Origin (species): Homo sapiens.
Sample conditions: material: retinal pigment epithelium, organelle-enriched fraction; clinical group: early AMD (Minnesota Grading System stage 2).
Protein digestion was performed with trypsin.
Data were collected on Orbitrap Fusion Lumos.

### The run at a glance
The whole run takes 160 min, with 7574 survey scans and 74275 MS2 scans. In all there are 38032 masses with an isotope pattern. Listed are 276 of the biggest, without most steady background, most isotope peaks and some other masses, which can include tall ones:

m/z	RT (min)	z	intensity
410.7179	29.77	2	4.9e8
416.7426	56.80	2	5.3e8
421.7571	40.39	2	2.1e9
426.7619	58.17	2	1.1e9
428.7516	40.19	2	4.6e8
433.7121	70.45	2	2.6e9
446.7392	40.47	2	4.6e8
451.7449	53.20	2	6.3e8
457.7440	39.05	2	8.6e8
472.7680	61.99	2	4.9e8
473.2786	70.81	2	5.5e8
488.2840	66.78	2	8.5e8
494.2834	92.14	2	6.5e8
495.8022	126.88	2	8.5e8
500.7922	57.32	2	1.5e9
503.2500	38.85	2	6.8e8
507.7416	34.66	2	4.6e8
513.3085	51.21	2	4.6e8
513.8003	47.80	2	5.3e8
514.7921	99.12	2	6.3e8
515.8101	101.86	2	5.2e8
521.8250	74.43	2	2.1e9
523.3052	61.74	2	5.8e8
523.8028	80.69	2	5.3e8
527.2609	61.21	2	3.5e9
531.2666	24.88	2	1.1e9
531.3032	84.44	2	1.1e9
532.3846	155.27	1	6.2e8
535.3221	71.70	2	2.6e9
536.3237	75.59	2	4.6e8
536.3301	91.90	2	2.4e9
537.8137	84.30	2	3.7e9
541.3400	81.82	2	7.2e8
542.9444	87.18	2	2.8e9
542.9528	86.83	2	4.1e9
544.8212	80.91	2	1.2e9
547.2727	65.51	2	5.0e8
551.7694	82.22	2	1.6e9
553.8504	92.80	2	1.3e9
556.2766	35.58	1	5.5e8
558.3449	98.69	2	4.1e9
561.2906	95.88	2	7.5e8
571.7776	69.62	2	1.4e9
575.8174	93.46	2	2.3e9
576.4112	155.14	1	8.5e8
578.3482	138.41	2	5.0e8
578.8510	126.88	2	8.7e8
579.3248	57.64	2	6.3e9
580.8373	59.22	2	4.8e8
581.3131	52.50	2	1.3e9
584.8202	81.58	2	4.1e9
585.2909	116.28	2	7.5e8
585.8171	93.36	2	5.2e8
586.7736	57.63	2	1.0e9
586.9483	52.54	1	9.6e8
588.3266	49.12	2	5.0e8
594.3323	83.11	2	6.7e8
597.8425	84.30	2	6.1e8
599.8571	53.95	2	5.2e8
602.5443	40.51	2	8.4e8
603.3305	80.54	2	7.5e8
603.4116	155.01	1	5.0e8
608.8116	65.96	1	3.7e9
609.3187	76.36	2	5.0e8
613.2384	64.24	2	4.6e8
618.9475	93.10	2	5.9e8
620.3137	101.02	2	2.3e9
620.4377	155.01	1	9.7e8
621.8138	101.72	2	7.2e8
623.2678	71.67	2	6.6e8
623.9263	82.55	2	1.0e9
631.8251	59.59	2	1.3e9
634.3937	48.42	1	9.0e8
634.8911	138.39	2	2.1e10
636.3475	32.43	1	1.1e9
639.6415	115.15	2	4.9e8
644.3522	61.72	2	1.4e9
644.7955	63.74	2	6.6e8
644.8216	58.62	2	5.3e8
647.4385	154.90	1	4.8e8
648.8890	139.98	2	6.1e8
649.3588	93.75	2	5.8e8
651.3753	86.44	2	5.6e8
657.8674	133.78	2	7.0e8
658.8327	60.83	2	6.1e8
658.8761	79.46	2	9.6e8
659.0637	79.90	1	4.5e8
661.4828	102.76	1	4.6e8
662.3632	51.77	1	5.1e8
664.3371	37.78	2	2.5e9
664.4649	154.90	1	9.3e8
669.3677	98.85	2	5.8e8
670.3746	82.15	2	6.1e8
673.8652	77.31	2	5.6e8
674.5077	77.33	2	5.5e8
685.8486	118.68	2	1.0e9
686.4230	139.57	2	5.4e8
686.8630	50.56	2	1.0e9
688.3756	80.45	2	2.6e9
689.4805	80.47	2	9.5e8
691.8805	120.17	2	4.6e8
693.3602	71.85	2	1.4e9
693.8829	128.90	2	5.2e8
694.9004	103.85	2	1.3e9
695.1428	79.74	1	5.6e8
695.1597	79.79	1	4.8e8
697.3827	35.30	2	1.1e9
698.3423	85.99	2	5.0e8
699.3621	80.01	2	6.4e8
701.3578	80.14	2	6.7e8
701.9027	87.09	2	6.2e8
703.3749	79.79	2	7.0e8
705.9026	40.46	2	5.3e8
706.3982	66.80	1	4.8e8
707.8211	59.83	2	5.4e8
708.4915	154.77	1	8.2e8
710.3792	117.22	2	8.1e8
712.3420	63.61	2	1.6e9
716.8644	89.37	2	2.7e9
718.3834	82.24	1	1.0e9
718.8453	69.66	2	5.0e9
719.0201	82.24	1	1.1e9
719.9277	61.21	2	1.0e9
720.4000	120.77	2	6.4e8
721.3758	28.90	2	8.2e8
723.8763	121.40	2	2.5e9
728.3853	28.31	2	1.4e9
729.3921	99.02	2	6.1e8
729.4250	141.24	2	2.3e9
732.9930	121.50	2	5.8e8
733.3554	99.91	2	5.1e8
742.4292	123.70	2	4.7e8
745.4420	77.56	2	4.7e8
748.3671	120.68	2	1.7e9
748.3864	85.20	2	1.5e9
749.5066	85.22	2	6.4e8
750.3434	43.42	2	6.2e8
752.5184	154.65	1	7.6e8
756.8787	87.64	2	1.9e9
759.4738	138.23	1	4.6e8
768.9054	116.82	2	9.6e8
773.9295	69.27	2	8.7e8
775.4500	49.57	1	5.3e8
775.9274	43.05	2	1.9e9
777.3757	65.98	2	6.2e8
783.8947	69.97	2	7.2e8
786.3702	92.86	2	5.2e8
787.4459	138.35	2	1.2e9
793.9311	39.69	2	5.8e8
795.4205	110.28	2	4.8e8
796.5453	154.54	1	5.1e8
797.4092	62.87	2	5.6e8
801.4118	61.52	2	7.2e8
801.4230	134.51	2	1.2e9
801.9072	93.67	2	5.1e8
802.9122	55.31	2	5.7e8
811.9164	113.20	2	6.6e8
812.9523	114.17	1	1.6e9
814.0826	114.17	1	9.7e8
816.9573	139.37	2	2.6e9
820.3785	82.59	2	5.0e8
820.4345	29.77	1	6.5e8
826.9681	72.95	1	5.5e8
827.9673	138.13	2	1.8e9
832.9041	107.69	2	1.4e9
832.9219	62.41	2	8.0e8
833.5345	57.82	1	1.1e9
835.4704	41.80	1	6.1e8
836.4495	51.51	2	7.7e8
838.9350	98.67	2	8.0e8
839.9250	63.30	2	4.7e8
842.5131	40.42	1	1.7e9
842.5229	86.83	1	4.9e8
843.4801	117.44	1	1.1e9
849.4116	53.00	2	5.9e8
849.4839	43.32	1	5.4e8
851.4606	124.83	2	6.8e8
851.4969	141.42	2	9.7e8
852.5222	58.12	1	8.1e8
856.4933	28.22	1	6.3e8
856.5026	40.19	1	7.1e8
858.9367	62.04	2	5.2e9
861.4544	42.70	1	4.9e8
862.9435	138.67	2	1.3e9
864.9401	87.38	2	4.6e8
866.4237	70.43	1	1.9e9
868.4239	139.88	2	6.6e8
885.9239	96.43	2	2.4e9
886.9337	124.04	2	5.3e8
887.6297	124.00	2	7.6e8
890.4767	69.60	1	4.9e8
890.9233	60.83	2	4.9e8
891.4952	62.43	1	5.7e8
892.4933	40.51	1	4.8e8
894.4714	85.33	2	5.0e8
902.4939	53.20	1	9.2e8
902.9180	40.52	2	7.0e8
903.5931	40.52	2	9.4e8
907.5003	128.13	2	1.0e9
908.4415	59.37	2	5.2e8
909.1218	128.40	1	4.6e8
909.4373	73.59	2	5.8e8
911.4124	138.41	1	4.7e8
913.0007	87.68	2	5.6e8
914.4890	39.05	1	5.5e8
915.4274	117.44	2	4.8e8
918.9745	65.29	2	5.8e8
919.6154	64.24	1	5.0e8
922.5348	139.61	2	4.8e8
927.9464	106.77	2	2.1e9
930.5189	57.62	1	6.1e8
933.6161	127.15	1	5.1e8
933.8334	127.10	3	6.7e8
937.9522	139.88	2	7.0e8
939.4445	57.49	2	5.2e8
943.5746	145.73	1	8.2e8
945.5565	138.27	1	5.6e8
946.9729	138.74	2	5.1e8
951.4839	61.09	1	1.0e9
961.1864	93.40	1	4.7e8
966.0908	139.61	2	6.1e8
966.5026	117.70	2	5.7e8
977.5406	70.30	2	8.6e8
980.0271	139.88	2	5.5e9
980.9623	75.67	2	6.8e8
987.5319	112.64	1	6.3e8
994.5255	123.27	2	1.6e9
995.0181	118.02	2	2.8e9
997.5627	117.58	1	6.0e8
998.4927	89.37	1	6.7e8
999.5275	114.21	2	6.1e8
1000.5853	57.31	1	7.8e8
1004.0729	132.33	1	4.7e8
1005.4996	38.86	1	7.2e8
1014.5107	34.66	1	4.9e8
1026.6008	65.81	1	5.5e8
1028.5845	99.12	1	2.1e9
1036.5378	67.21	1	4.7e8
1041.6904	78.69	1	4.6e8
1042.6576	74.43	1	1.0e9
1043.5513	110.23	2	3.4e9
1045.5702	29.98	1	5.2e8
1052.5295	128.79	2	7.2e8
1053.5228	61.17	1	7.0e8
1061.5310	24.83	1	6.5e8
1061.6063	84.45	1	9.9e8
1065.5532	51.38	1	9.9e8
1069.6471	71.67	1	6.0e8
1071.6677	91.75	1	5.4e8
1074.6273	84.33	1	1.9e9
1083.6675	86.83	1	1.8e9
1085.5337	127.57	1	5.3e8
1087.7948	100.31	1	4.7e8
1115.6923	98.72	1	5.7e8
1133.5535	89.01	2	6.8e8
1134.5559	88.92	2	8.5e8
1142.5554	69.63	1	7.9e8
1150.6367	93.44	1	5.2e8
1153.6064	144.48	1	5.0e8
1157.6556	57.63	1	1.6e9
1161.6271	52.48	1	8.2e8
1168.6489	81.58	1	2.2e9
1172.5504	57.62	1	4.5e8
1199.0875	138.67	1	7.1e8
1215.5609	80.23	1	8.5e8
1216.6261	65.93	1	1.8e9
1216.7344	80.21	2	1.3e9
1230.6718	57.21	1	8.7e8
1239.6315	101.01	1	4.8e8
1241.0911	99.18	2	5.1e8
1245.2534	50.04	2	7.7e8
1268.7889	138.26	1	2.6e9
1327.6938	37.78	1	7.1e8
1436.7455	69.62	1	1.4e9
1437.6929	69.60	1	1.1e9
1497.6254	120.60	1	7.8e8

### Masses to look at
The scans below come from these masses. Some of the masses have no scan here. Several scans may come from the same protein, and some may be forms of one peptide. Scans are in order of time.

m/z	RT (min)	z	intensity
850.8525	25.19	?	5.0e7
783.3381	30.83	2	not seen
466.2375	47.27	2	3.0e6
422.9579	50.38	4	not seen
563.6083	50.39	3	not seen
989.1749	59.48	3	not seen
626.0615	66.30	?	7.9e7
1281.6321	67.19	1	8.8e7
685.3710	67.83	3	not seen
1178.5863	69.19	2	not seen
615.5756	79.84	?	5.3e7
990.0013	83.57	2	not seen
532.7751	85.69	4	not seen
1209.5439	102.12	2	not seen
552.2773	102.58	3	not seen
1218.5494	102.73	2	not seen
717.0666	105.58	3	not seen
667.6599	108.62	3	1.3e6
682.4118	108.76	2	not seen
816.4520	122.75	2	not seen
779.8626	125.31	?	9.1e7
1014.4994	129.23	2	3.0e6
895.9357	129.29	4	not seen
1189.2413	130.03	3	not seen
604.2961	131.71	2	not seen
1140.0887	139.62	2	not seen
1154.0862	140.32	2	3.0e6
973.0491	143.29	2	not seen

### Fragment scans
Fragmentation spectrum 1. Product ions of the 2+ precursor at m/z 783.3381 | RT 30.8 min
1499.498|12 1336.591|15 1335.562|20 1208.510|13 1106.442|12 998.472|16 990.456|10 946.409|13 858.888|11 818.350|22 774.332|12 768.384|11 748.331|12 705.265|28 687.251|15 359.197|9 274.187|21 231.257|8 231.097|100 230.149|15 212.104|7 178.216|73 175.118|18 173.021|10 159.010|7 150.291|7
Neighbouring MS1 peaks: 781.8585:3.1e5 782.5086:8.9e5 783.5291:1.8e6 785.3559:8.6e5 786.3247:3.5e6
Interpretation: ESGYMHIQC[+57.0215]TKPD, 99%
Ions assigned: 231.10 = y2; 705.27 = b6; 818.35 = b7; 998.47 = y8; 230.15 = int TK; 687.25 = b6-H2O; 946.41 = b8; 774.33 = prec-H2O(2+); 1106.44 = b9; 748.33 = y6; 359.20 = y3

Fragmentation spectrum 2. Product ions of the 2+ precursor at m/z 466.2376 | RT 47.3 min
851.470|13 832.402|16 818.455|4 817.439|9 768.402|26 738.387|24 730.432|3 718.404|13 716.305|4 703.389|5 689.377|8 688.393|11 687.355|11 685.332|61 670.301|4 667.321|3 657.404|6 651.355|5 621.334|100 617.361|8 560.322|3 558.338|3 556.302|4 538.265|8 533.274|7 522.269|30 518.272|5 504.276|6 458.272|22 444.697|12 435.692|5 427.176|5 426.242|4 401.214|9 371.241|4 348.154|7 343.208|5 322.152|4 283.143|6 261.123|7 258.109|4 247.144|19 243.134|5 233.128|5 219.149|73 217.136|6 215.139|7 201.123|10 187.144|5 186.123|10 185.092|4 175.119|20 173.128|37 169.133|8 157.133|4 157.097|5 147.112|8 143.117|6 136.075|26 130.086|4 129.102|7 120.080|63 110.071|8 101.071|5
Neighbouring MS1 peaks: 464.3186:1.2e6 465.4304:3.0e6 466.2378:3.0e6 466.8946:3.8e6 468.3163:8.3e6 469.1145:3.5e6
Interpretation: VFYSLM[+15.9949]R, 99%
Ions assigned: 621.33 = y5-CH4SO; 219.15 = a2; 120.08 = immonium F; 685.33 = y5; 522.27 = y4; 768.40 = y6-CH4SO; 136.08 = immonium Y; 458.27 = y4-CH4SO; 175.12 = y1; 247.14 = b2; 832.40 = y6; 371.24 = y3-CH4SO; 322.15 = y2; 667.32 = y5-H2O
Further peaks fit a co-eluting peptide: TVSPYISIHPER/3 at m/z 466.92, with 201.12 = b2; 401.21 = y3; 651.36 = y5; 738.39 = y6; 851.47 = y7

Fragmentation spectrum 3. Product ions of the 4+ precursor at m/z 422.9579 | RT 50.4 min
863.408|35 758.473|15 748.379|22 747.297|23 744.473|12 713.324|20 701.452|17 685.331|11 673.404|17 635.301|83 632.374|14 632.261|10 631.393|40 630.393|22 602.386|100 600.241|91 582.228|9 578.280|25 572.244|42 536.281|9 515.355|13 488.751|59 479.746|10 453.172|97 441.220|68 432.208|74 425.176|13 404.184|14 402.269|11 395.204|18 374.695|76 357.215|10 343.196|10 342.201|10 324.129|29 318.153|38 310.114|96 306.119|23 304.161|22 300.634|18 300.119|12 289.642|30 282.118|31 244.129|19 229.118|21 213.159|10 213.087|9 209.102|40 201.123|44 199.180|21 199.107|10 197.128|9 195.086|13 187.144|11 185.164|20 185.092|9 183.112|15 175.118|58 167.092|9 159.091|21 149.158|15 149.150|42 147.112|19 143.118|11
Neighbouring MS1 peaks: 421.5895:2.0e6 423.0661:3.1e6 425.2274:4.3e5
Interpretation: HADEFLLDLGHHER, 99%
Ions assigned: 453.17 = b4; 600.24 = b5; 635.30 = y5; 374.70 = y6(2+); 432.21 = y7(2+); 441.22 = y3; 488.75 = y8(2+); 175.12 = y1; 201.12 = int LD-CO; 572.24 = a5; 209.10 = b2; 318.15 = y5(2+); 863.41 = y7; 289.64 = y4(2+); 324.13 = b3; 578.28 = y4; 306.12 = b3-H2O; 748.38 = y6; 304.16 = y2; 229.12 = int LD; 713.32 = b6; 195.09 = int GH; 425.18 = a4; 685.33 = a6; 479.75 = y8-H2O(2+); 342.20 = int LLD; 582.23 = b5-H2O; 167.09 = int GH-CO
Further peaks fit a co-eluting peptide: SGVSLAALK/2 at m/z 423.26, with 147.11 = y1; 244.13 = b3; 402.27 = y4; 515.36 = y5; 602.39 = y6; 701.45 = y7; 758.47 = y8

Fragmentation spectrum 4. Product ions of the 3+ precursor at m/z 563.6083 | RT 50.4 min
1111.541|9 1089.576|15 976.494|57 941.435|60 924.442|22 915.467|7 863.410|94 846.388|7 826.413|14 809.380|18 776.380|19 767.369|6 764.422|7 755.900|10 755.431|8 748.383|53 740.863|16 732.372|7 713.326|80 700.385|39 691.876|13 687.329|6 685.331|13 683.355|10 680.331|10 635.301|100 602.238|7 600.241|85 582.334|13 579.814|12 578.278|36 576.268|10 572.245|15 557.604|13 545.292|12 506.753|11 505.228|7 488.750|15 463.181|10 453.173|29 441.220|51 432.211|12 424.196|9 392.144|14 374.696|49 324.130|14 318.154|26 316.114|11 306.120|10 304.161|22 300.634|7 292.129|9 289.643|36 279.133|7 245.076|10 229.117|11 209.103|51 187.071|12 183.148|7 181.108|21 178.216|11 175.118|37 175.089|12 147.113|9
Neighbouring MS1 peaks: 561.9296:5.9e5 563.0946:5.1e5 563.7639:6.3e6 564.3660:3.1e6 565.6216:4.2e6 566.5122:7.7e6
The same neutral mass as scan 3, at another charge and at about the same time. Recurring here: scan 3's y4(2+), y5, y5(2+), y6, y6(2+), y7, y7(2+) and y8(2+).
Interpretation: HADEFLLDLGHHER, 99%
Ions assigned: 635.30 = y5; 863.41 = y7; 600.24 = b5; 713.33 = b6; 941.44 = b8; 976.49 = y8; 748.38 = y6; 441.22 = y3; 209.10 = b2; 374.70 = y6(2+); 175.12 = y1; 578.28 = y4; 289.64 = y4(2+); 453.17 = b4; 318.15 = y5(2+); 304.16 = y2; 181.11 = a2; 776.38 = y13(2+); 740.86 = y12(2+); 572.25 = a5; 488.75 = y8(2+); 1089.58 = y9; 826.41 = b7; 392.14 = int DEF; 324.13 = b3; 557.60 = prec-H2O(3+); 685.33 = a6; 187.07 = int AD; 432.21 = y7(2+); 545.29 = y9(2+); 316.11 = int ADE; 229.12 = int LD; 245.08 = int DE; 306.12 = b3-H2O; 463.18 = int ADEF; 683.36 = y11(2+); 1111.54 = b10; 424.20 = y3-NH3; 505.23 = int DEFL; 846.39 = y7-NH3; 767.37 = y13-H2O(2+)

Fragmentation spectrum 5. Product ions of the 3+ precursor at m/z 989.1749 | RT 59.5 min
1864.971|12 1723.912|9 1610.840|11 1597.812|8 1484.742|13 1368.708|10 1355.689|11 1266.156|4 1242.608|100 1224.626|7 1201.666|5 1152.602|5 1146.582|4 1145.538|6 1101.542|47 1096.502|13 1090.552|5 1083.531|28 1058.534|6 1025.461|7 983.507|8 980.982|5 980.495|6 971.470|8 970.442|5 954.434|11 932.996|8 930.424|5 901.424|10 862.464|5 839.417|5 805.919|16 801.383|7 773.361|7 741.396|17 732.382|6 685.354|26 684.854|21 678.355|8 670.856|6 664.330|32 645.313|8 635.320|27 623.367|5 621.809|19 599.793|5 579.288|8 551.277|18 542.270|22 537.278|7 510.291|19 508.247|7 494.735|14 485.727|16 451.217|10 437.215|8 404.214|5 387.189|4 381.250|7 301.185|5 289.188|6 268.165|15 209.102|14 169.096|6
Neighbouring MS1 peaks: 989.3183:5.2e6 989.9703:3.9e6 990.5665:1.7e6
Interpretation: HALDAHQQSIPAVLEIPSKEHPYDAAK, 99%
Ions assigned: 1242.61 = y11; 1101.54 = b10; 664.33 = y6; 1083.53 = b10-H2O; 635.32 = b12(2+); 685.35 = b13(2+) 13C; 542.27 = b10-H2O(2+); 684.85 = b13(2+); 621.81 = y11(2+); 510.29 = int PAVLE; 551.28 = b10(2+); 741.40 = b14(2+); 805.92 = b15(2+); 485.73 = b9-H2O(2+); 268.17 = int PAV; 209.10 = b2; 494.74 = b9(2+); 1484.74 = y13; 1864.97 = y17; 1610.84 = b15; 1355.69 = y12; 451.22 = b8(2+); 1368.71 = b13; 901.42 = b8; 1723.91 = b16; 933.00 = y17(2+); 437.22 = b4; 678.36 = y12(2+); 983.51 = prec-NH3(3+); 645.31 = b6; 1597.81 = y14; 579.29 = int PSKEH; 801.38 = y7; 773.36 = b7; 508.25 = b5; 381.25 = int IPAV; 1145.54 = y10; 732.38 = b14-H2O(2+); 289.19 = y3; 169.10 = int PA; 1058.53 = y9; 1152.60 = y21-NH3(2+); 930.42 = y8; 404.21 = y4; 970.44 = b9-H2O; 862.46 = b16(2+); 599.79 = b11(2+); 387.19 = b7(2+)

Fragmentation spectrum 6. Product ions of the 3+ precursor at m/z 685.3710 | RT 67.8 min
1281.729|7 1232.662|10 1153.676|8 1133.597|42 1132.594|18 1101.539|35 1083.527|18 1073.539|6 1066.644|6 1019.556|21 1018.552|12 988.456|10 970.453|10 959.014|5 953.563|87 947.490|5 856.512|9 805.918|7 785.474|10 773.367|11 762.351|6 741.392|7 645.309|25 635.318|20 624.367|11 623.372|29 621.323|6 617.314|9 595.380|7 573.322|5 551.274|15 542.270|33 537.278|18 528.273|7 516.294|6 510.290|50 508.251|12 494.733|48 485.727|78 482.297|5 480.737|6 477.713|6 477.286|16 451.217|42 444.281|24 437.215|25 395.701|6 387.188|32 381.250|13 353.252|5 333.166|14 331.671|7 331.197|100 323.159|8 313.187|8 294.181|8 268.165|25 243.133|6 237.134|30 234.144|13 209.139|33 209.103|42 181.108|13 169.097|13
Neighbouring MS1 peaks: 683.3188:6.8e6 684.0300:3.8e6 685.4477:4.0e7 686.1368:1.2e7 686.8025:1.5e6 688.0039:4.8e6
Compared with scan 5, this peptide measures about 911.41 Da lighter. Recurring here: that scan's b7(2+), b8(2+), b9(2+), b10, b10(2+), b12(2+), b14(2+) and b15(2+). Shifted by that mass, divided by the ion's charge: that scan's y11 to 331.20 (y3 here), y12 to 444.28 (y4 here), y13 to 573.32 (y5 here), y17 to 953.56 (y9 here), y17(2+) to 477.29 (y9(2+) here).
Interpretation: HALDAHQQSIPAVLEIPSK, 99%
Ions assigned: 331.20 = y3; 953.56 = y9; 485.73 = b9-H2O(2+); 510.29 = int PAVLE; 494.73 = b9(2+); 451.22 = b8(2+); 209.10 = b2; 1101.54 = b10; 542.27 = b10-H2O(2+); 387.19 = b7(2+); 623.37 = int PAVLEI; 437.22 = b4; 645.31 = b6; 268.17 = int PAV; 444.28 = y4; 635.32 = b12(2+); 1083.53 = b10-H2O; 477.29 = y9(2+); 551.27 = b10(2+); 381.25 = int IPAV; 169.10 = int PA; 181.11 = a2; 234.14 = y2; 508.25 = b5; 773.37 = b7; 988.46 = b9; 785.47 = y7; 970.45 = b9-H2O; 856.51 = y8; 617.31 = a6; 313.19 = y3-H2O; 323.16 = b6(2+); 1153.68 = y11; 741.39 = b14(2+); 1281.73 = y12; 805.92 = b15(2+); 1066.64 = y10; 1073.54 = a10; 243.13 = int LE; 573.32 = y5

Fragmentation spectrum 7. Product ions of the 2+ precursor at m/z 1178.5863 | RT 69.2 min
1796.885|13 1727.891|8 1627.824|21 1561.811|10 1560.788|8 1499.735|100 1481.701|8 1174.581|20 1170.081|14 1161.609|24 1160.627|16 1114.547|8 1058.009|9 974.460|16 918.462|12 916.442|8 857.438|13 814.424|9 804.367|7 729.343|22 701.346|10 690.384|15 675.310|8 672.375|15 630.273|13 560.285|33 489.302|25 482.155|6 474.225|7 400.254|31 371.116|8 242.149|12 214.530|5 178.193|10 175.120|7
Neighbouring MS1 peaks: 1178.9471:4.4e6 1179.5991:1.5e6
Interpretation: LQGDSEVKPEVSLGLEDC[+57.0215]PGVK, 90%
Ions assigned: 1499.74 = y14; 560.29 = y5; 400.25 = y4; 729.34 = b7; 1627.82 = y15; 1174.58 = y11; 974.46 = y9; 1170.08 = prec-NH3(2+); 857.44 = b8; 630.27 = b6; 1796.89 = b17; 242.15 = b2; 701.35 = a7; 1058.01 = y20(2+); 814.42 = y15(2+); 675.31 = y6; 804.37 = y7

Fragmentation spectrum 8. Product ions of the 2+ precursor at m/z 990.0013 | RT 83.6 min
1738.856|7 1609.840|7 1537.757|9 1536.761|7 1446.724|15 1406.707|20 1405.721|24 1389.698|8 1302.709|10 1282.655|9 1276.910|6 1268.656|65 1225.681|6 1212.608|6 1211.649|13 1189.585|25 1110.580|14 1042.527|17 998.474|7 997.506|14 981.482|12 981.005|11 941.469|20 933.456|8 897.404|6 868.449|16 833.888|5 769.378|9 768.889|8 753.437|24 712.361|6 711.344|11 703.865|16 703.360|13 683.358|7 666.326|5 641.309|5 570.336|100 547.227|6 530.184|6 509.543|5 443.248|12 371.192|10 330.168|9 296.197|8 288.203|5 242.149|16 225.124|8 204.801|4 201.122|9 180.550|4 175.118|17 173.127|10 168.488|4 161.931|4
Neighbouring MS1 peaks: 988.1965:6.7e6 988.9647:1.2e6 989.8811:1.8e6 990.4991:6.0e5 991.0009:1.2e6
Interpretation: ISIEMHGTLEDQLSHLR, 99%
Ions assigned: 1268.66 = y11; 753.44 = y6; 1405.72 = y12; 175.12 = y1; 703.87 = y12(2+) 13C; 868.45 = y7; 1110.58 = y9; 997.51 = y8; 1211.65 = y10; 703.36 = y12(2+); 443.25 = b4; 981.48 = prec-NH3(2+); 981.01 = prec-H2O(2+); 711.34 = b6; 173.13 = a2; 201.12 = b2; 769.38 = b14-NH3(2+); 1537.76 = y13 13C; 933.46 = y16(2+); 296.20 = b3-H2O; 768.89 = y13(2+); 1536.76 = y13; 288.20 = y2
Further peaks fit a co-eluting peptide: LQEYGSIFTGAQDPGLQR/2 at m/z 990.49, with 242.15 = b2; 371.19 = b3; 570.34 = y5; 1042.53 = y10; 1189.59 = y11; 1446.72 = y14

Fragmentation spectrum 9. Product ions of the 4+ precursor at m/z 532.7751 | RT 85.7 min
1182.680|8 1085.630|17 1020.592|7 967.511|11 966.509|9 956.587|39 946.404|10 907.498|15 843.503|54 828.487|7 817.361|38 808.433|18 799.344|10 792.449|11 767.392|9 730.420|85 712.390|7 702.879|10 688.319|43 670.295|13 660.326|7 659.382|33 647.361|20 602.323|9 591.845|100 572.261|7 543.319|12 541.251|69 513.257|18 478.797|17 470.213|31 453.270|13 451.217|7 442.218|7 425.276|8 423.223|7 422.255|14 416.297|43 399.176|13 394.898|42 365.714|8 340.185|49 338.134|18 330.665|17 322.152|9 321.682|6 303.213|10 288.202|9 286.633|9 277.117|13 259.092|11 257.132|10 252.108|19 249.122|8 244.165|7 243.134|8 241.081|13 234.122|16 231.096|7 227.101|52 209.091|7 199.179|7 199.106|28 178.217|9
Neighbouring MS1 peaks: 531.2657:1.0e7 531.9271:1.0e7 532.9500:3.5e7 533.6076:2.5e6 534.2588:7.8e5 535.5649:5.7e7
Interpretation: GGHFAAFEEPELLAQDIRK, 99%
Ions assigned: 591.85 = y10(2+); 730.42 = y6; 541.25 = b6; 843.50 = y7; 227.10 = int EP; 340.19 = int PEL; 416.30 = y3; 688.32 = b7; 394.90 = y10(3+); 956.59 = y8; 817.36 = b8; 659.38 = y5; 470.21 = b5; 199.11 = int EP-CO; 647.36 = y11-H2O(2+); 252.11 = b3; 513.26 = a6; 1085.63 = y9; 478.80 = y8(2+); 422.26 = y7(2+); 399.18 = b4; 241.08 = int EE-H2O; 453.27 = int PELL; 277.12 = int FE; 543.32 = y9(2+); 259.09 = int EE; 799.34 = b8-H2O; 303.21 = y2; 946.40 = b9; 365.71 = y6(2+); 1182.68 = y10; 249.12 = int FE-CO; 243.13 = int EL; 442.22 = a5; 660.33 = a7; 209.09 = int EP-H2O; 231.10 = int EE-CO; 321.68 = y5-NH3(2+)

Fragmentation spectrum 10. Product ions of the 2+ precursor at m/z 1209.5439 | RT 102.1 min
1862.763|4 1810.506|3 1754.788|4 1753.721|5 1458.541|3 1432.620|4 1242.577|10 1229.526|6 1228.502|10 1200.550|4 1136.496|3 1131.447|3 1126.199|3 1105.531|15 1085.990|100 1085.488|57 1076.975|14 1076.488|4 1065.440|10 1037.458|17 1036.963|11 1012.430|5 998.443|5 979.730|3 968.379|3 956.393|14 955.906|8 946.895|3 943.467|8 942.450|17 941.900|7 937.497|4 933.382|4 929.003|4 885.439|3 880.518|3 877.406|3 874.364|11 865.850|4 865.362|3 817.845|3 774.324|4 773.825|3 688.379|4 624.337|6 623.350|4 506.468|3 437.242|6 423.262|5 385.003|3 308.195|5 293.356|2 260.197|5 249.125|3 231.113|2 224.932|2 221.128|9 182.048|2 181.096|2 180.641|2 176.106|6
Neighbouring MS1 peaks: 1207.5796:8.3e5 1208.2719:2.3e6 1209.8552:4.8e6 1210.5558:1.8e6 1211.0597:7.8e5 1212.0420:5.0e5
Interpretation: FTPPLED[-18.0106]SC[+57.0215]FHYGFNSNYLK, 60%; FTPPLEDS[-18.0106]C[+57.0215]FHYGFNSNYLK, 15%; FTPPLE[-18.0106]DSC[+57.0215]FHYGFNSNYLK, 10%
Same sequence; the site is what is uncertain.
Ions assigned for the first candidate: 1085.99 = y18(2+) 13C; 1085.49 = y18(2+); 942.45 = y8; 1037.46 = y17(2+) 13C; 1105.53 = y9; 1076.98 = y18-NH3(2+); 1036.96 = y17(2+); 1242.58 = y10; 221.13 = a2; 624.34 = y5; 437.24 = int PPLE; 423.26 = y3; 308.20 = int PPL; 260.20 = y2; 1862.76 = y15; 1076.49 = y18-H2O(2+); 1200.55 = prec-H2O(2+); 885.44 = y7; 1136.50 = b19(2+); 249.13 = b2; 231.11 = b2-H2O

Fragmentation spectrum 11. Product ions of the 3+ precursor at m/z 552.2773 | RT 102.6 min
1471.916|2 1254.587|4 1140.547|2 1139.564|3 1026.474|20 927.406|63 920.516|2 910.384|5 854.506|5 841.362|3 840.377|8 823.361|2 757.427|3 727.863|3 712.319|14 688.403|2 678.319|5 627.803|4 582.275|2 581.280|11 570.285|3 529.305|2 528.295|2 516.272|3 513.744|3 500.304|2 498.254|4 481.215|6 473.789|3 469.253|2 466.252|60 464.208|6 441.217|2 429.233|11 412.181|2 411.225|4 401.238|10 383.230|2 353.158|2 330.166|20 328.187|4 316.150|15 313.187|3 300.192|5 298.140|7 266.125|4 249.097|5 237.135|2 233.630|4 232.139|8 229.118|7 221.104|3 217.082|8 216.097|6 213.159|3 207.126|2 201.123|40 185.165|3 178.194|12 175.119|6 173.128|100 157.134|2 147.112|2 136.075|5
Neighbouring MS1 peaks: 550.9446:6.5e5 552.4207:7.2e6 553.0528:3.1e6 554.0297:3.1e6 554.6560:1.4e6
Interpretation: SIVTDLVSQMDPHGR, 99%
Ions assigned: 173.13 = a2; 927.41 = y8; 466.25 = y4; 201.12 = b2; 330.17 = int TDL; 1026.47 = y9; 316.15 = int VTD; 712.32 = y6; 581.28 = y5; 429.23 = int IVTD; 401.24 = b4; 232.14 = y2; 217.08 = int TD; 840.38 = y7; 229.12 = int DL; 298.14 = int VTD-H2O; 464.21 = y8(2+); 175.12 = y1; 216.10 = int SQ; 300.19 = b3; 678.32 = y12(2+); 910.38 = y8-NH3; 233.63 = y4(2+); 1254.59 = y11; 328.19 = int DLV; 627.80 = y11(2+); 498.25 = b5-H2O; 513.74 = y9(2+); 185.17 = int IV-CO; 516.27 = b5; 1139.56 = y10; 213.16 = int IV; 727.86 = y13(2+); 570.29 = y10(2+); 412.18 = y7-NH3(2+); 823.36 = y7-NH3; 383.23 = b4-H2O

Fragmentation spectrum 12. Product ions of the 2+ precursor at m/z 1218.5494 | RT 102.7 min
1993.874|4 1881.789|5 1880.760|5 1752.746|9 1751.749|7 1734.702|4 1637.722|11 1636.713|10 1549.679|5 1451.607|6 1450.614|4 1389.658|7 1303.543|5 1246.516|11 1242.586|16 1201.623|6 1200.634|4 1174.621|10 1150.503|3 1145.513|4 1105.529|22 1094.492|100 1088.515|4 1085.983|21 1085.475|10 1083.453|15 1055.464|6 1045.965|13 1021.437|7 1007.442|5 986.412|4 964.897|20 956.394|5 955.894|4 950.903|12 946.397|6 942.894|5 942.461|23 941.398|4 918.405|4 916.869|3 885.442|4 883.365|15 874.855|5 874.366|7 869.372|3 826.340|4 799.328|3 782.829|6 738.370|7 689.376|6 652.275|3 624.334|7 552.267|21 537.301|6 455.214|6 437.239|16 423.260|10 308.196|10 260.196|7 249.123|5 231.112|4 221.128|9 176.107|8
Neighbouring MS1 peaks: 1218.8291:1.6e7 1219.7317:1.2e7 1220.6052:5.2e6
Interpretation: FTPPLEDSC[+57.0215]FHYGFNSNYLK, 99%
Ions assigned: 1094.49 = y18(2+); 942.46 = y8; 1105.53 = y9; 1085.98 = y18-NH3(2+); 552.27 = int PPLED; 1242.59 = y10; 437.24 = int PPLE; 1045.97 = y17(2+); 1637.72 = y13 13C; 308.20 = int PPL; 1636.71 = y13; 1085.48 = y18-H2O(2+); 423.26 = y3; 221.13 = a2; 1752.75 = y14 13C; 1389.66 = y11; 1751.75 = y14; 738.37 = y6; 260.20 = y2; 624.33 = y5; 537.30 = y4; 455.21 = int PLED; 249.12 = b2; 1881.79 = b16-H2O; 1549.68 = y12; 941.40 = b16-H2O(2+); 1088.52 = y9-NH3; 885.44 = y7; 231.11 = b2-H2O; 1734.70 = y14-NH3; 1993.87 = y16

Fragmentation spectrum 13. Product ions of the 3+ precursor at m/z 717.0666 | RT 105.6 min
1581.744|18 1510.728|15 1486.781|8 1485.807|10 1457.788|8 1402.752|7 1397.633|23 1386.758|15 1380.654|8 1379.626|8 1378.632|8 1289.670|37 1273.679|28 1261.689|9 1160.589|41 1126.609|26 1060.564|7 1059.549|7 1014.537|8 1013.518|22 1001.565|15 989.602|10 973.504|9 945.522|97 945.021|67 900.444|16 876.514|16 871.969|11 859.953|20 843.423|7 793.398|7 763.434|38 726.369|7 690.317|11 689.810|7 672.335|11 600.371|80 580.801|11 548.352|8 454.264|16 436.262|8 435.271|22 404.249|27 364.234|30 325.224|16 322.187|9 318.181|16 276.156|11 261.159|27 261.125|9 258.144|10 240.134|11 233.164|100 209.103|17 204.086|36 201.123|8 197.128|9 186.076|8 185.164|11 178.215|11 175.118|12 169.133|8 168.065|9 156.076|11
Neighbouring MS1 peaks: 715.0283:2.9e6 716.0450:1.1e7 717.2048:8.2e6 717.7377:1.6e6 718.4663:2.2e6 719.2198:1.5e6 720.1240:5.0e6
Interpretation: FLGLTERDVELLYPVKEK, 99%
Ions assigned: 233.16 = a2; 945.52 = y16(2+) 13C; 600.37 = y5; 945.02 = y16(2+); 1160.59 = b10; 763.43 = y6; 1273.68 = b11; 261.16 = b2; 404.25 = y3; 318.18 = b3; 325.22 = int PVK; 876.51 = y7; 454.26 = int PVKE; 1386.76 = b12; 1001.57 = y17(2+); 276.16 = y2; 580.80 = b10(2+); 989.60 = y8; 258.14 = y2-H2O; 261.13 = int YP; 197.13 = int PV; 169.13 = int PV-CO

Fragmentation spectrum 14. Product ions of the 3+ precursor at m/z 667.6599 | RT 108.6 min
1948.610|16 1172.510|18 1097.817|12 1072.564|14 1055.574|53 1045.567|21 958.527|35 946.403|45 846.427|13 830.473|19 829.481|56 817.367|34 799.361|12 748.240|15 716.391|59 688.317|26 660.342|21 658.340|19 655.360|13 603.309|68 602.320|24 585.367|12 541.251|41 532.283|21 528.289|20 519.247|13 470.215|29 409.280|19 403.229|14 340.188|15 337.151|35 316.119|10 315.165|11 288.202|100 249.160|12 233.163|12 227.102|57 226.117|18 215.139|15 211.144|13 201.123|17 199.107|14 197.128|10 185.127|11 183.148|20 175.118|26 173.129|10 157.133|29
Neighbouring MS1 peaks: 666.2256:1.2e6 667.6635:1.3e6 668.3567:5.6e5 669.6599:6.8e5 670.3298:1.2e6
Compared with scan 9, the neutral mass is about 127.11 Da lighter. Recurring here: that scan's b5, b6, b7, b8 and b9. Shifted by that mass: scan 9's y6 to 603.31 (y5 here), y7 to 716.39 (y6 here), y8 to 829.48 (y7 here), y9 to 958.53 (y8 here), y10 to 1055.57 (y9 here).
Interpretation: GGHFAAFEEPELLAQ[+0.9840]DIR, 98%
Ions assigned: 288.20 = y2; 603.31 = y5; 716.39 = y6; 227.10 = int EP; 829.48 = y7; 1055.57 = y9; 946.40 = b9; 541.25 = b6; 958.53 = y8; 817.37 = b8; 470.22 = b5; 157.13 = int LA-CO; 688.32 = b7; 175.12 = y1; 528.29 = y9(2+); 1172.51 = b11; 340.19 = int PEL; 199.11 = int EP-CO; 403.23 = y3; 799.36 = b8-H2O; 185.13 = int LA

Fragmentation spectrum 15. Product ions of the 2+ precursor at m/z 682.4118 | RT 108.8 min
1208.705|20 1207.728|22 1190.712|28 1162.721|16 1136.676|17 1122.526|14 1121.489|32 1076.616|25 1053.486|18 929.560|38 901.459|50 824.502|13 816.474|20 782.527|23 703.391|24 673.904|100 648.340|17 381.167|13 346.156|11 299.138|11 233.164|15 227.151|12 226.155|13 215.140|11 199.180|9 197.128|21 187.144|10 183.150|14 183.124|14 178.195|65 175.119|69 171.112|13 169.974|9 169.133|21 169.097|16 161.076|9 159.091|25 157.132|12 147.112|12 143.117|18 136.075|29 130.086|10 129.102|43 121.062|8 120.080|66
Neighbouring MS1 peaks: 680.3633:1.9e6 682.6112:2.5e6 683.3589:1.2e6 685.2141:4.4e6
Interpretation: RALAQYLLFLR, 99%
Ions assigned: 673.90 = prec-NH3(2+); 175.12 = y1; 120.08 = immonium F; 929.56 = b8; 136.08 = immonium Y; 1190.71 = y10-NH3; 1076.62 = b9; 703.39 = b6; 1207.73 = y10; 816.47 = b7; 1136.68 = y9; 824.50 = y6

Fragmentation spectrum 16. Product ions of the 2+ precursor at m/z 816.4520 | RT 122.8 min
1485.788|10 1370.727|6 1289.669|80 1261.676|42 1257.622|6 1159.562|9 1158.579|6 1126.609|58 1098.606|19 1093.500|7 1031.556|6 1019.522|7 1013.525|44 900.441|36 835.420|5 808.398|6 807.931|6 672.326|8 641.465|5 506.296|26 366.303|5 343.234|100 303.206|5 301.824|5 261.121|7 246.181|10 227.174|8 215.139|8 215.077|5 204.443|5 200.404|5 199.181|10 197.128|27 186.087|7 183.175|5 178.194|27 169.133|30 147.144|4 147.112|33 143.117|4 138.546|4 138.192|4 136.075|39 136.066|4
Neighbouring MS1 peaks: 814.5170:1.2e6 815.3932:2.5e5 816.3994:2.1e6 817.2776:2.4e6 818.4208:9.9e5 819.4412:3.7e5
Interpretation: GLTERDVELLYPVK, 99%
Ions assigned: 343.23 = y3; 1289.67 = b11; 1126.61 = b10; 1013.53 = b9; 1261.68 = a11; 136.08 = immonium Y; 900.44 = b8; 147.11 = y1; 169.13 = int PV-CO; 197.13 = int PV; 506.30 = y4; 1098.61 = a10; 1485.79 = b13; 246.18 = y2; 199.18 = int LL-CO; 215.14 = int LT; 672.33 = b6; 227.17 = int LL; 261.12 = int YP; 143.12 = a2

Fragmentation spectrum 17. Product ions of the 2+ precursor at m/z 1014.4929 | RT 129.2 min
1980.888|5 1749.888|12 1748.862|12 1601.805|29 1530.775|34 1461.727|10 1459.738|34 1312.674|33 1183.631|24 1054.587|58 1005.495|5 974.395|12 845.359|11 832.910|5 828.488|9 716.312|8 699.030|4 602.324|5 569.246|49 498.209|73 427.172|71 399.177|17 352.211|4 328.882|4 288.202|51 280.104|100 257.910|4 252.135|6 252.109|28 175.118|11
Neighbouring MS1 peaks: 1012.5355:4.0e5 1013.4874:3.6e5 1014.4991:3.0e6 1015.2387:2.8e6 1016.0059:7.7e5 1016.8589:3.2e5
Interpretation: [+27.9949]-GGHFAAFEEPELLAQDIR, 90%
Ions assigned: 280.10 = b3; 498.21 = b5; 427.17 = b4; 1054.59 = y9; 288.20 = y2; 569.25 = b6; 1459.74 = y12; 1530.78 = y13; 1312.67 = y11; 1601.81 = y14; 252.11 = a3; 1183.63 = y10; 399.18 = a4; 974.40 = b9; 1748.86 = y15; 175.12 = y1; 845.36 = b8; 828.49 = y7; 716.31 = b7; 602.32 = y5; 1005.50 = prec-H2O(2+)

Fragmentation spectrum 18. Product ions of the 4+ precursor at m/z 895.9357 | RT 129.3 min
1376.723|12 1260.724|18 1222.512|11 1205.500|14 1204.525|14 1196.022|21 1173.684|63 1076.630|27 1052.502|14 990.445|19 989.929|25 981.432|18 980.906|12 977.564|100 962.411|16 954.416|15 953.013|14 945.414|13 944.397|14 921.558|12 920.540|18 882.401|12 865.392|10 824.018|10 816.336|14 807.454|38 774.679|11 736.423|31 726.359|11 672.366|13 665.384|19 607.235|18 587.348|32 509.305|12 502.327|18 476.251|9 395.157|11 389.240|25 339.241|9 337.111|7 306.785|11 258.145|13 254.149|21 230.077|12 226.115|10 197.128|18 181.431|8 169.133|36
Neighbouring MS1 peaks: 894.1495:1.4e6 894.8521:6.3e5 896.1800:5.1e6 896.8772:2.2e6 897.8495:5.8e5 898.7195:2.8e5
Interpretation: ESGYM[+15.9949]HIQC[+57.0215]TKPDTVGSALNDSPVGLAAYILEK, 90%
Ions assigned: 977.56 = y9; 1173.68 = y11; 807.45 = y7; 169.13 = int PV-CO; 587.35 = y11(2+); 736.42 = y6; 1076.63 = y10; 389.24 = y3; 989.93 = b18(2+); 254.15 = int PVG; 1196.02 = b22-NH3(2+); 665.38 = y5; 920.54 = y8; 981.43 = b18-NH3(2+); 1260.72 = y12; 197.13 = int PV; 502.33 = y4; 962.41 = b8; 954.42 = b17(2+); 944.40 = b8-H2O; 1204.53 = b22(2+); 816.34 = b7-H2O; 945.41 = b17-H2O(2+); 258.15 = y2-H2O; 509.31 = int PVGLAA; 882.40 = b15(2+); 230.08 = int ND

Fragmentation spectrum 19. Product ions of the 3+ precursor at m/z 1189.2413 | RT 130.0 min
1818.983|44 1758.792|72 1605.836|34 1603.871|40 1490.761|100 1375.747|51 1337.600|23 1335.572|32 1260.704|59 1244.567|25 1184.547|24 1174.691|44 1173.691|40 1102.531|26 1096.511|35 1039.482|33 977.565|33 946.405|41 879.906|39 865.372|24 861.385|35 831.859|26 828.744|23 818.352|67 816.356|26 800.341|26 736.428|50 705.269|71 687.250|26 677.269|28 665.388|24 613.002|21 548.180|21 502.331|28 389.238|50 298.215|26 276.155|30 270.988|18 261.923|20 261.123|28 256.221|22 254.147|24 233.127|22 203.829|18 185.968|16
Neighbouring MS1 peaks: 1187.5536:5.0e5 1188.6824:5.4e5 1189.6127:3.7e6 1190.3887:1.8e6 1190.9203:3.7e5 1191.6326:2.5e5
Compared with scan 18, this peptide measures about 15.01 Da lighter. The peaks in common include scan 18's y3, y4, y5, y6, y9, y11 and y12.
Interpretation: ESGYMHIQC[+57.0215]TKPDTVGSALN[+0.9840]DSPVGLAAYILEK, 98%
Ions assigned: 1490.76 = y14; 705.27 = b6; 818.35 = b7; 1260.70 = y12; 1375.75 = y13; 736.43 = y6; 389.24 = y3; 1818.98 = y18; 1174.69 = y11 13C; 946.41 = b8; 1173.69 = y11; 1603.87 = y15; 977.57 = y9; 1335.57 = b11; 276.16 = y2; 502.33 = y4; 677.27 = a6; 816.36 = b14-NH3(2+); 800.34 = b7-H2O; 687.25 = b6-H2O; 865.37 = b15-H2O(2+); 665.39 = y5

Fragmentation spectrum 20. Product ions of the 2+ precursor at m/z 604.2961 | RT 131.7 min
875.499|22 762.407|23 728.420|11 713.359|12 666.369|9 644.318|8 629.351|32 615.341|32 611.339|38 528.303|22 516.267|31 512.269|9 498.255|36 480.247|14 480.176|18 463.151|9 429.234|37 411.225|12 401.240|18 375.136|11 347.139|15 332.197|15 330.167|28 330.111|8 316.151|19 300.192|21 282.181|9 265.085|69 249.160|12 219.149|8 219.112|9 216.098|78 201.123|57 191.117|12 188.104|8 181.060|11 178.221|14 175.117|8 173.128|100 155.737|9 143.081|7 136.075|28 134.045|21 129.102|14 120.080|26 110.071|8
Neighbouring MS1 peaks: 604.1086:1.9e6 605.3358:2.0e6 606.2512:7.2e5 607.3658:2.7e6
Compared with scan 11, the neutral mass is about 447.23 Da lighter. The peaks in common include scan 11's b2, b3, b4 and b5. Shifted by that mass: that scan's y5 to 134.05 (y1 here), y6 to 265.09 (y2 here), y8 to 480.18 (y4 here).
Interpretation: SIVTDLVSQMD, 99%
Ions assigned: 173.13 = a2; 216.10 = int SQ; 265.09 = y2; 201.12 = b2; 611.34 = b6-H2O; 429.23 = int IVTD; 498.26 = b5-H2O; 629.35 = b6; 516.27 = b5; 330.17 = int TDL; 300.19 = b3; 134.05 = y1; 316.15 = int VTD; 401.24 = b4; 480.18 = y4; 347.14 = int SQM; 375.14 = y3-H2O; 728.42 = b7; 463.15 = y4-NH3; 282.18 = b3-H2O; 188.10 = int SQ-CO

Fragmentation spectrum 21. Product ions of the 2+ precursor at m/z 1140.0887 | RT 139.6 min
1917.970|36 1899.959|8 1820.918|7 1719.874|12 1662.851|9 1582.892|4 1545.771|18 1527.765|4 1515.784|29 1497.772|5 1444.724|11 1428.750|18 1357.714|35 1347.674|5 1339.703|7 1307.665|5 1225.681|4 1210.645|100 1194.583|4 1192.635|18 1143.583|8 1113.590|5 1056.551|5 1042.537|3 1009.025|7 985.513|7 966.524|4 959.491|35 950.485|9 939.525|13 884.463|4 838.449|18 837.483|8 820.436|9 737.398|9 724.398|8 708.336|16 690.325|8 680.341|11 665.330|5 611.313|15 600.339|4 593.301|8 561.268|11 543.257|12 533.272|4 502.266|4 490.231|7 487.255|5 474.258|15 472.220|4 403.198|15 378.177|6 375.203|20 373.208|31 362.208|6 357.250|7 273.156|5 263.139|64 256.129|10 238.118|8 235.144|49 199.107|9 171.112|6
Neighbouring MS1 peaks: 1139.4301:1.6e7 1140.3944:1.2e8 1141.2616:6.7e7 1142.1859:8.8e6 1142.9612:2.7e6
Interpretation: VYVPTGFSAFPFELLHTPEK, 99%
Ions assigned: 1210.65 = y10; 263.14 = b2; 235.14 = a2; 1917.97 = y17; 959.49 = y17(2+); 1357.71 = y11; 373.21 = y3; 1515.78 = y13; 1428.75 = y12; 1192.64 = y10-H2O; 611.31 = y5; 403.20 = int PTGF; 474.26 = y4; 1719.87 = y15; 561.27 = int PTGFSA; 256.13 = int PTG; 950.49 = y17-H2O(2+); 1662.85 = y14; 737.40 = int PFELLH; 199.11 = int PT; 837.48 = y7; 593.30 = y5-H2O; 724.40 = y6; 238.12 = int PTG-H2O; 1899.96 = y17-H2O; 1820.92 = y16; 490.23 = int PTGFS; 1339.70 = y11-H2O; 1009.03 = y18(2+); 171.11 = int PT-CO; 362.21 = b3; 1497.77 = y13-H2O; 1113.59 = y9; 487.26 = int PFEL; 966.52 = y8; 600.34 = int PFELL

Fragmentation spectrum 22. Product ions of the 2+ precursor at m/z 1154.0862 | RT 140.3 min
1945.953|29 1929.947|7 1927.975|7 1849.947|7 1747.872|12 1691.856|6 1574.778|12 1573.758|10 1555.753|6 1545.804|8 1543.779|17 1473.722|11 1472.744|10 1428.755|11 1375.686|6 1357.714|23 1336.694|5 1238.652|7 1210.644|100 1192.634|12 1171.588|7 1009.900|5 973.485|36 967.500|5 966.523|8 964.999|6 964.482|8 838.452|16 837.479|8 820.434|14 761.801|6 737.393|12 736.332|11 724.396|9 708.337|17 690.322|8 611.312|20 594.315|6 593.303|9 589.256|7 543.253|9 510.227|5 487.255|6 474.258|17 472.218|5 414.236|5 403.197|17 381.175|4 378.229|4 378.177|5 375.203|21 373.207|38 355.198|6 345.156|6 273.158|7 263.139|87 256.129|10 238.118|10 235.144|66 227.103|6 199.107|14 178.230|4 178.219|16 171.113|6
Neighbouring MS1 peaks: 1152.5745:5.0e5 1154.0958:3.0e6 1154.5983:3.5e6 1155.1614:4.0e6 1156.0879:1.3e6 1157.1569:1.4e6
Relative to scan 21, the neutral mass is about 27.99 Da heavier. Recurring here: scan 21's y4, y5, y6, y7, y8, y10, y11 and y12. Shifted by that mass, divided by the ion's charge: that scan's y13 to 1543.78, y15 to 1747.87, y17 to 1945.95, y17(2+) to 973.49.
Interpretation: VYVPTGFS[+27.9949]AFPFELLHTPEK, 90%
Ions assigned: 1210.64 = y10; 263.14 = b2; 235.14 = a2; 373.21 = y3; 973.49 = y17(2+); 1945.95 = y17; 1357.71 = y11; 611.31 = y5; 1543.78 = y13; 403.20 = int PTGF; 474.26 = y4; 199.11 = int PT; 737.39 = int PFELLH; 1192.63 = y10-H2O; 1747.87 = y15; 1428.76 = y12; 256.13 = int PTG; 238.12 = int PTG-H2O; 724.40 = y6; 593.30 = y5-H2O; 837.48 = y7; 964.48 = y17-H2O(2+); 966.52 = y8; 1927.98 = y17-H2O; 589.26 = int PTGFS[+27.9949]A; 227.10 = int PE; 355.20 = y3-H2O; 487.26 = int PFEL; 171.11 = int PT-CO

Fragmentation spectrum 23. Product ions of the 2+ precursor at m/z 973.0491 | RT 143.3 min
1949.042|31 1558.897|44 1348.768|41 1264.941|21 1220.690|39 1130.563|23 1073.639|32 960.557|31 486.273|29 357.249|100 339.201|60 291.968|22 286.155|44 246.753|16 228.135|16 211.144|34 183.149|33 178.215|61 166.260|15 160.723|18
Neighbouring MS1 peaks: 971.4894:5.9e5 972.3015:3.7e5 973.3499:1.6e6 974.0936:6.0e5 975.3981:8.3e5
Interpretation: VWTPLQFININYVPLK, 90%
Ions assigned: 357.25 = y3; 339.20 = int PLQ; 286.16 = b2; 1558.90 = y13; 1348.77 = y11; 1220.69 = y10; 211.14 = int PL; 183.15 = int PL-CO; 1073.64 = y9; 960.56 = y8; 486.27 = int PLQF; 228.14 = int IN

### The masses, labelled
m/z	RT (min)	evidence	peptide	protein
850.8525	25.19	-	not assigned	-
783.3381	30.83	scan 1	ESGYMHIQC[+57.0215]TKPD	EPHX1
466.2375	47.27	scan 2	VFYSLM[+15.9949]R	EPHX1
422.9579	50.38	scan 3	HADEFLLDLGHHER	FUT8
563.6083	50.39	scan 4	HADEFLLDLGHHER	FUT8
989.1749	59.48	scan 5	HALDAHQQSIPAVLEIPSKEHPYDAAK	ATP6V1F
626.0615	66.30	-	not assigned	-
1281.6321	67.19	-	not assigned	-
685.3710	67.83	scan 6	HALDAHQQSIPAVLEIPSK	ATP6V1F
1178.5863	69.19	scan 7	LQGDSEVKPEVSLGLEDC[+57.0215]PGVK	ARMCX1
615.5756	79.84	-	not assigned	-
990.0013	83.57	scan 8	ISIEMHGTLEDQLSHLR	ACTN1
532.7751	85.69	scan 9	GGHFAAFEEPELLAQDIRK	EPHX1
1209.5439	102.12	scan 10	FTPPLED[-18.0106]SC[+57.0215]FHYGFNSNYLK (site uncertain)	EPHX1
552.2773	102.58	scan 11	SIVTDLVSQMDPHGR	OPA1
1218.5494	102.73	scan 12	FTPPLEDSC[+57.0215]FHYGFNSNYLK	EPHX1
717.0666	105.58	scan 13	FLGLTERDVELLYPVKEK	EPHX1
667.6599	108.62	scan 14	GGHFAAFEEPELLAQ[+0.9840]DIR	EPHX1
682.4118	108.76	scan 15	RALAQYLLFLR	PXMP2
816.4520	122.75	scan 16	GLTERDVELLYPVK	EPHX1
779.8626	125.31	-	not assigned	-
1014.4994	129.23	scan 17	[+27.9949]-GGHFAAFEEPELLAQDIR	EPHX1
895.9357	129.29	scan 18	ESGYM[+15.9949]HIQC[+57.0215]TKPDTVGSALNDSPVGLAAYILEK	EPHX1
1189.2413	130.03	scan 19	ESGYMHIQC[+57.0215]TKPDTVGSALN[+0.9840]DSPVGLAAYILEK	EPHX1
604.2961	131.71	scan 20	SIVTDLVSQMD	OPA1
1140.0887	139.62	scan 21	VYVPTGFSAFPFELLHTPEK	EPHX1
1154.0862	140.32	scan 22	VYVPTGFS[+27.9949]AFPFELLHTPEK	EPHX1
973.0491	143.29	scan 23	VWTPLQFININYVPLK	PXMP2

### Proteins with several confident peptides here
- Scans 1, 2, 9, 10, 12, 13, 14, 16, 17, 18, 19, 21 and 22: 9 peptides of Epoxide hydrolase 1 (EPHX1, P07099). These scans cover residues 72-91, 271-328, 392-411 and 429-447 of its 455 residues.
- Scans 5 and 6: 2 peptides of V-type proton ATPase subunit F (ATP6V1F, Q16864). These scans cover residues 76-102 of its 119 residues.
- Scans 11 and 20: 2 peptides of Dynamin-like GTPase OPA1, mitochondrial (OPA1, O60313). These scans cover residues 446-460 of its 960 residues.
- Scans 15 and 23: 2 peptides of Peroxisomal membrane protein 2 (PXMP2, Q9NR77). These scans cover residues 20-30 and 158-173 of its 195 residues.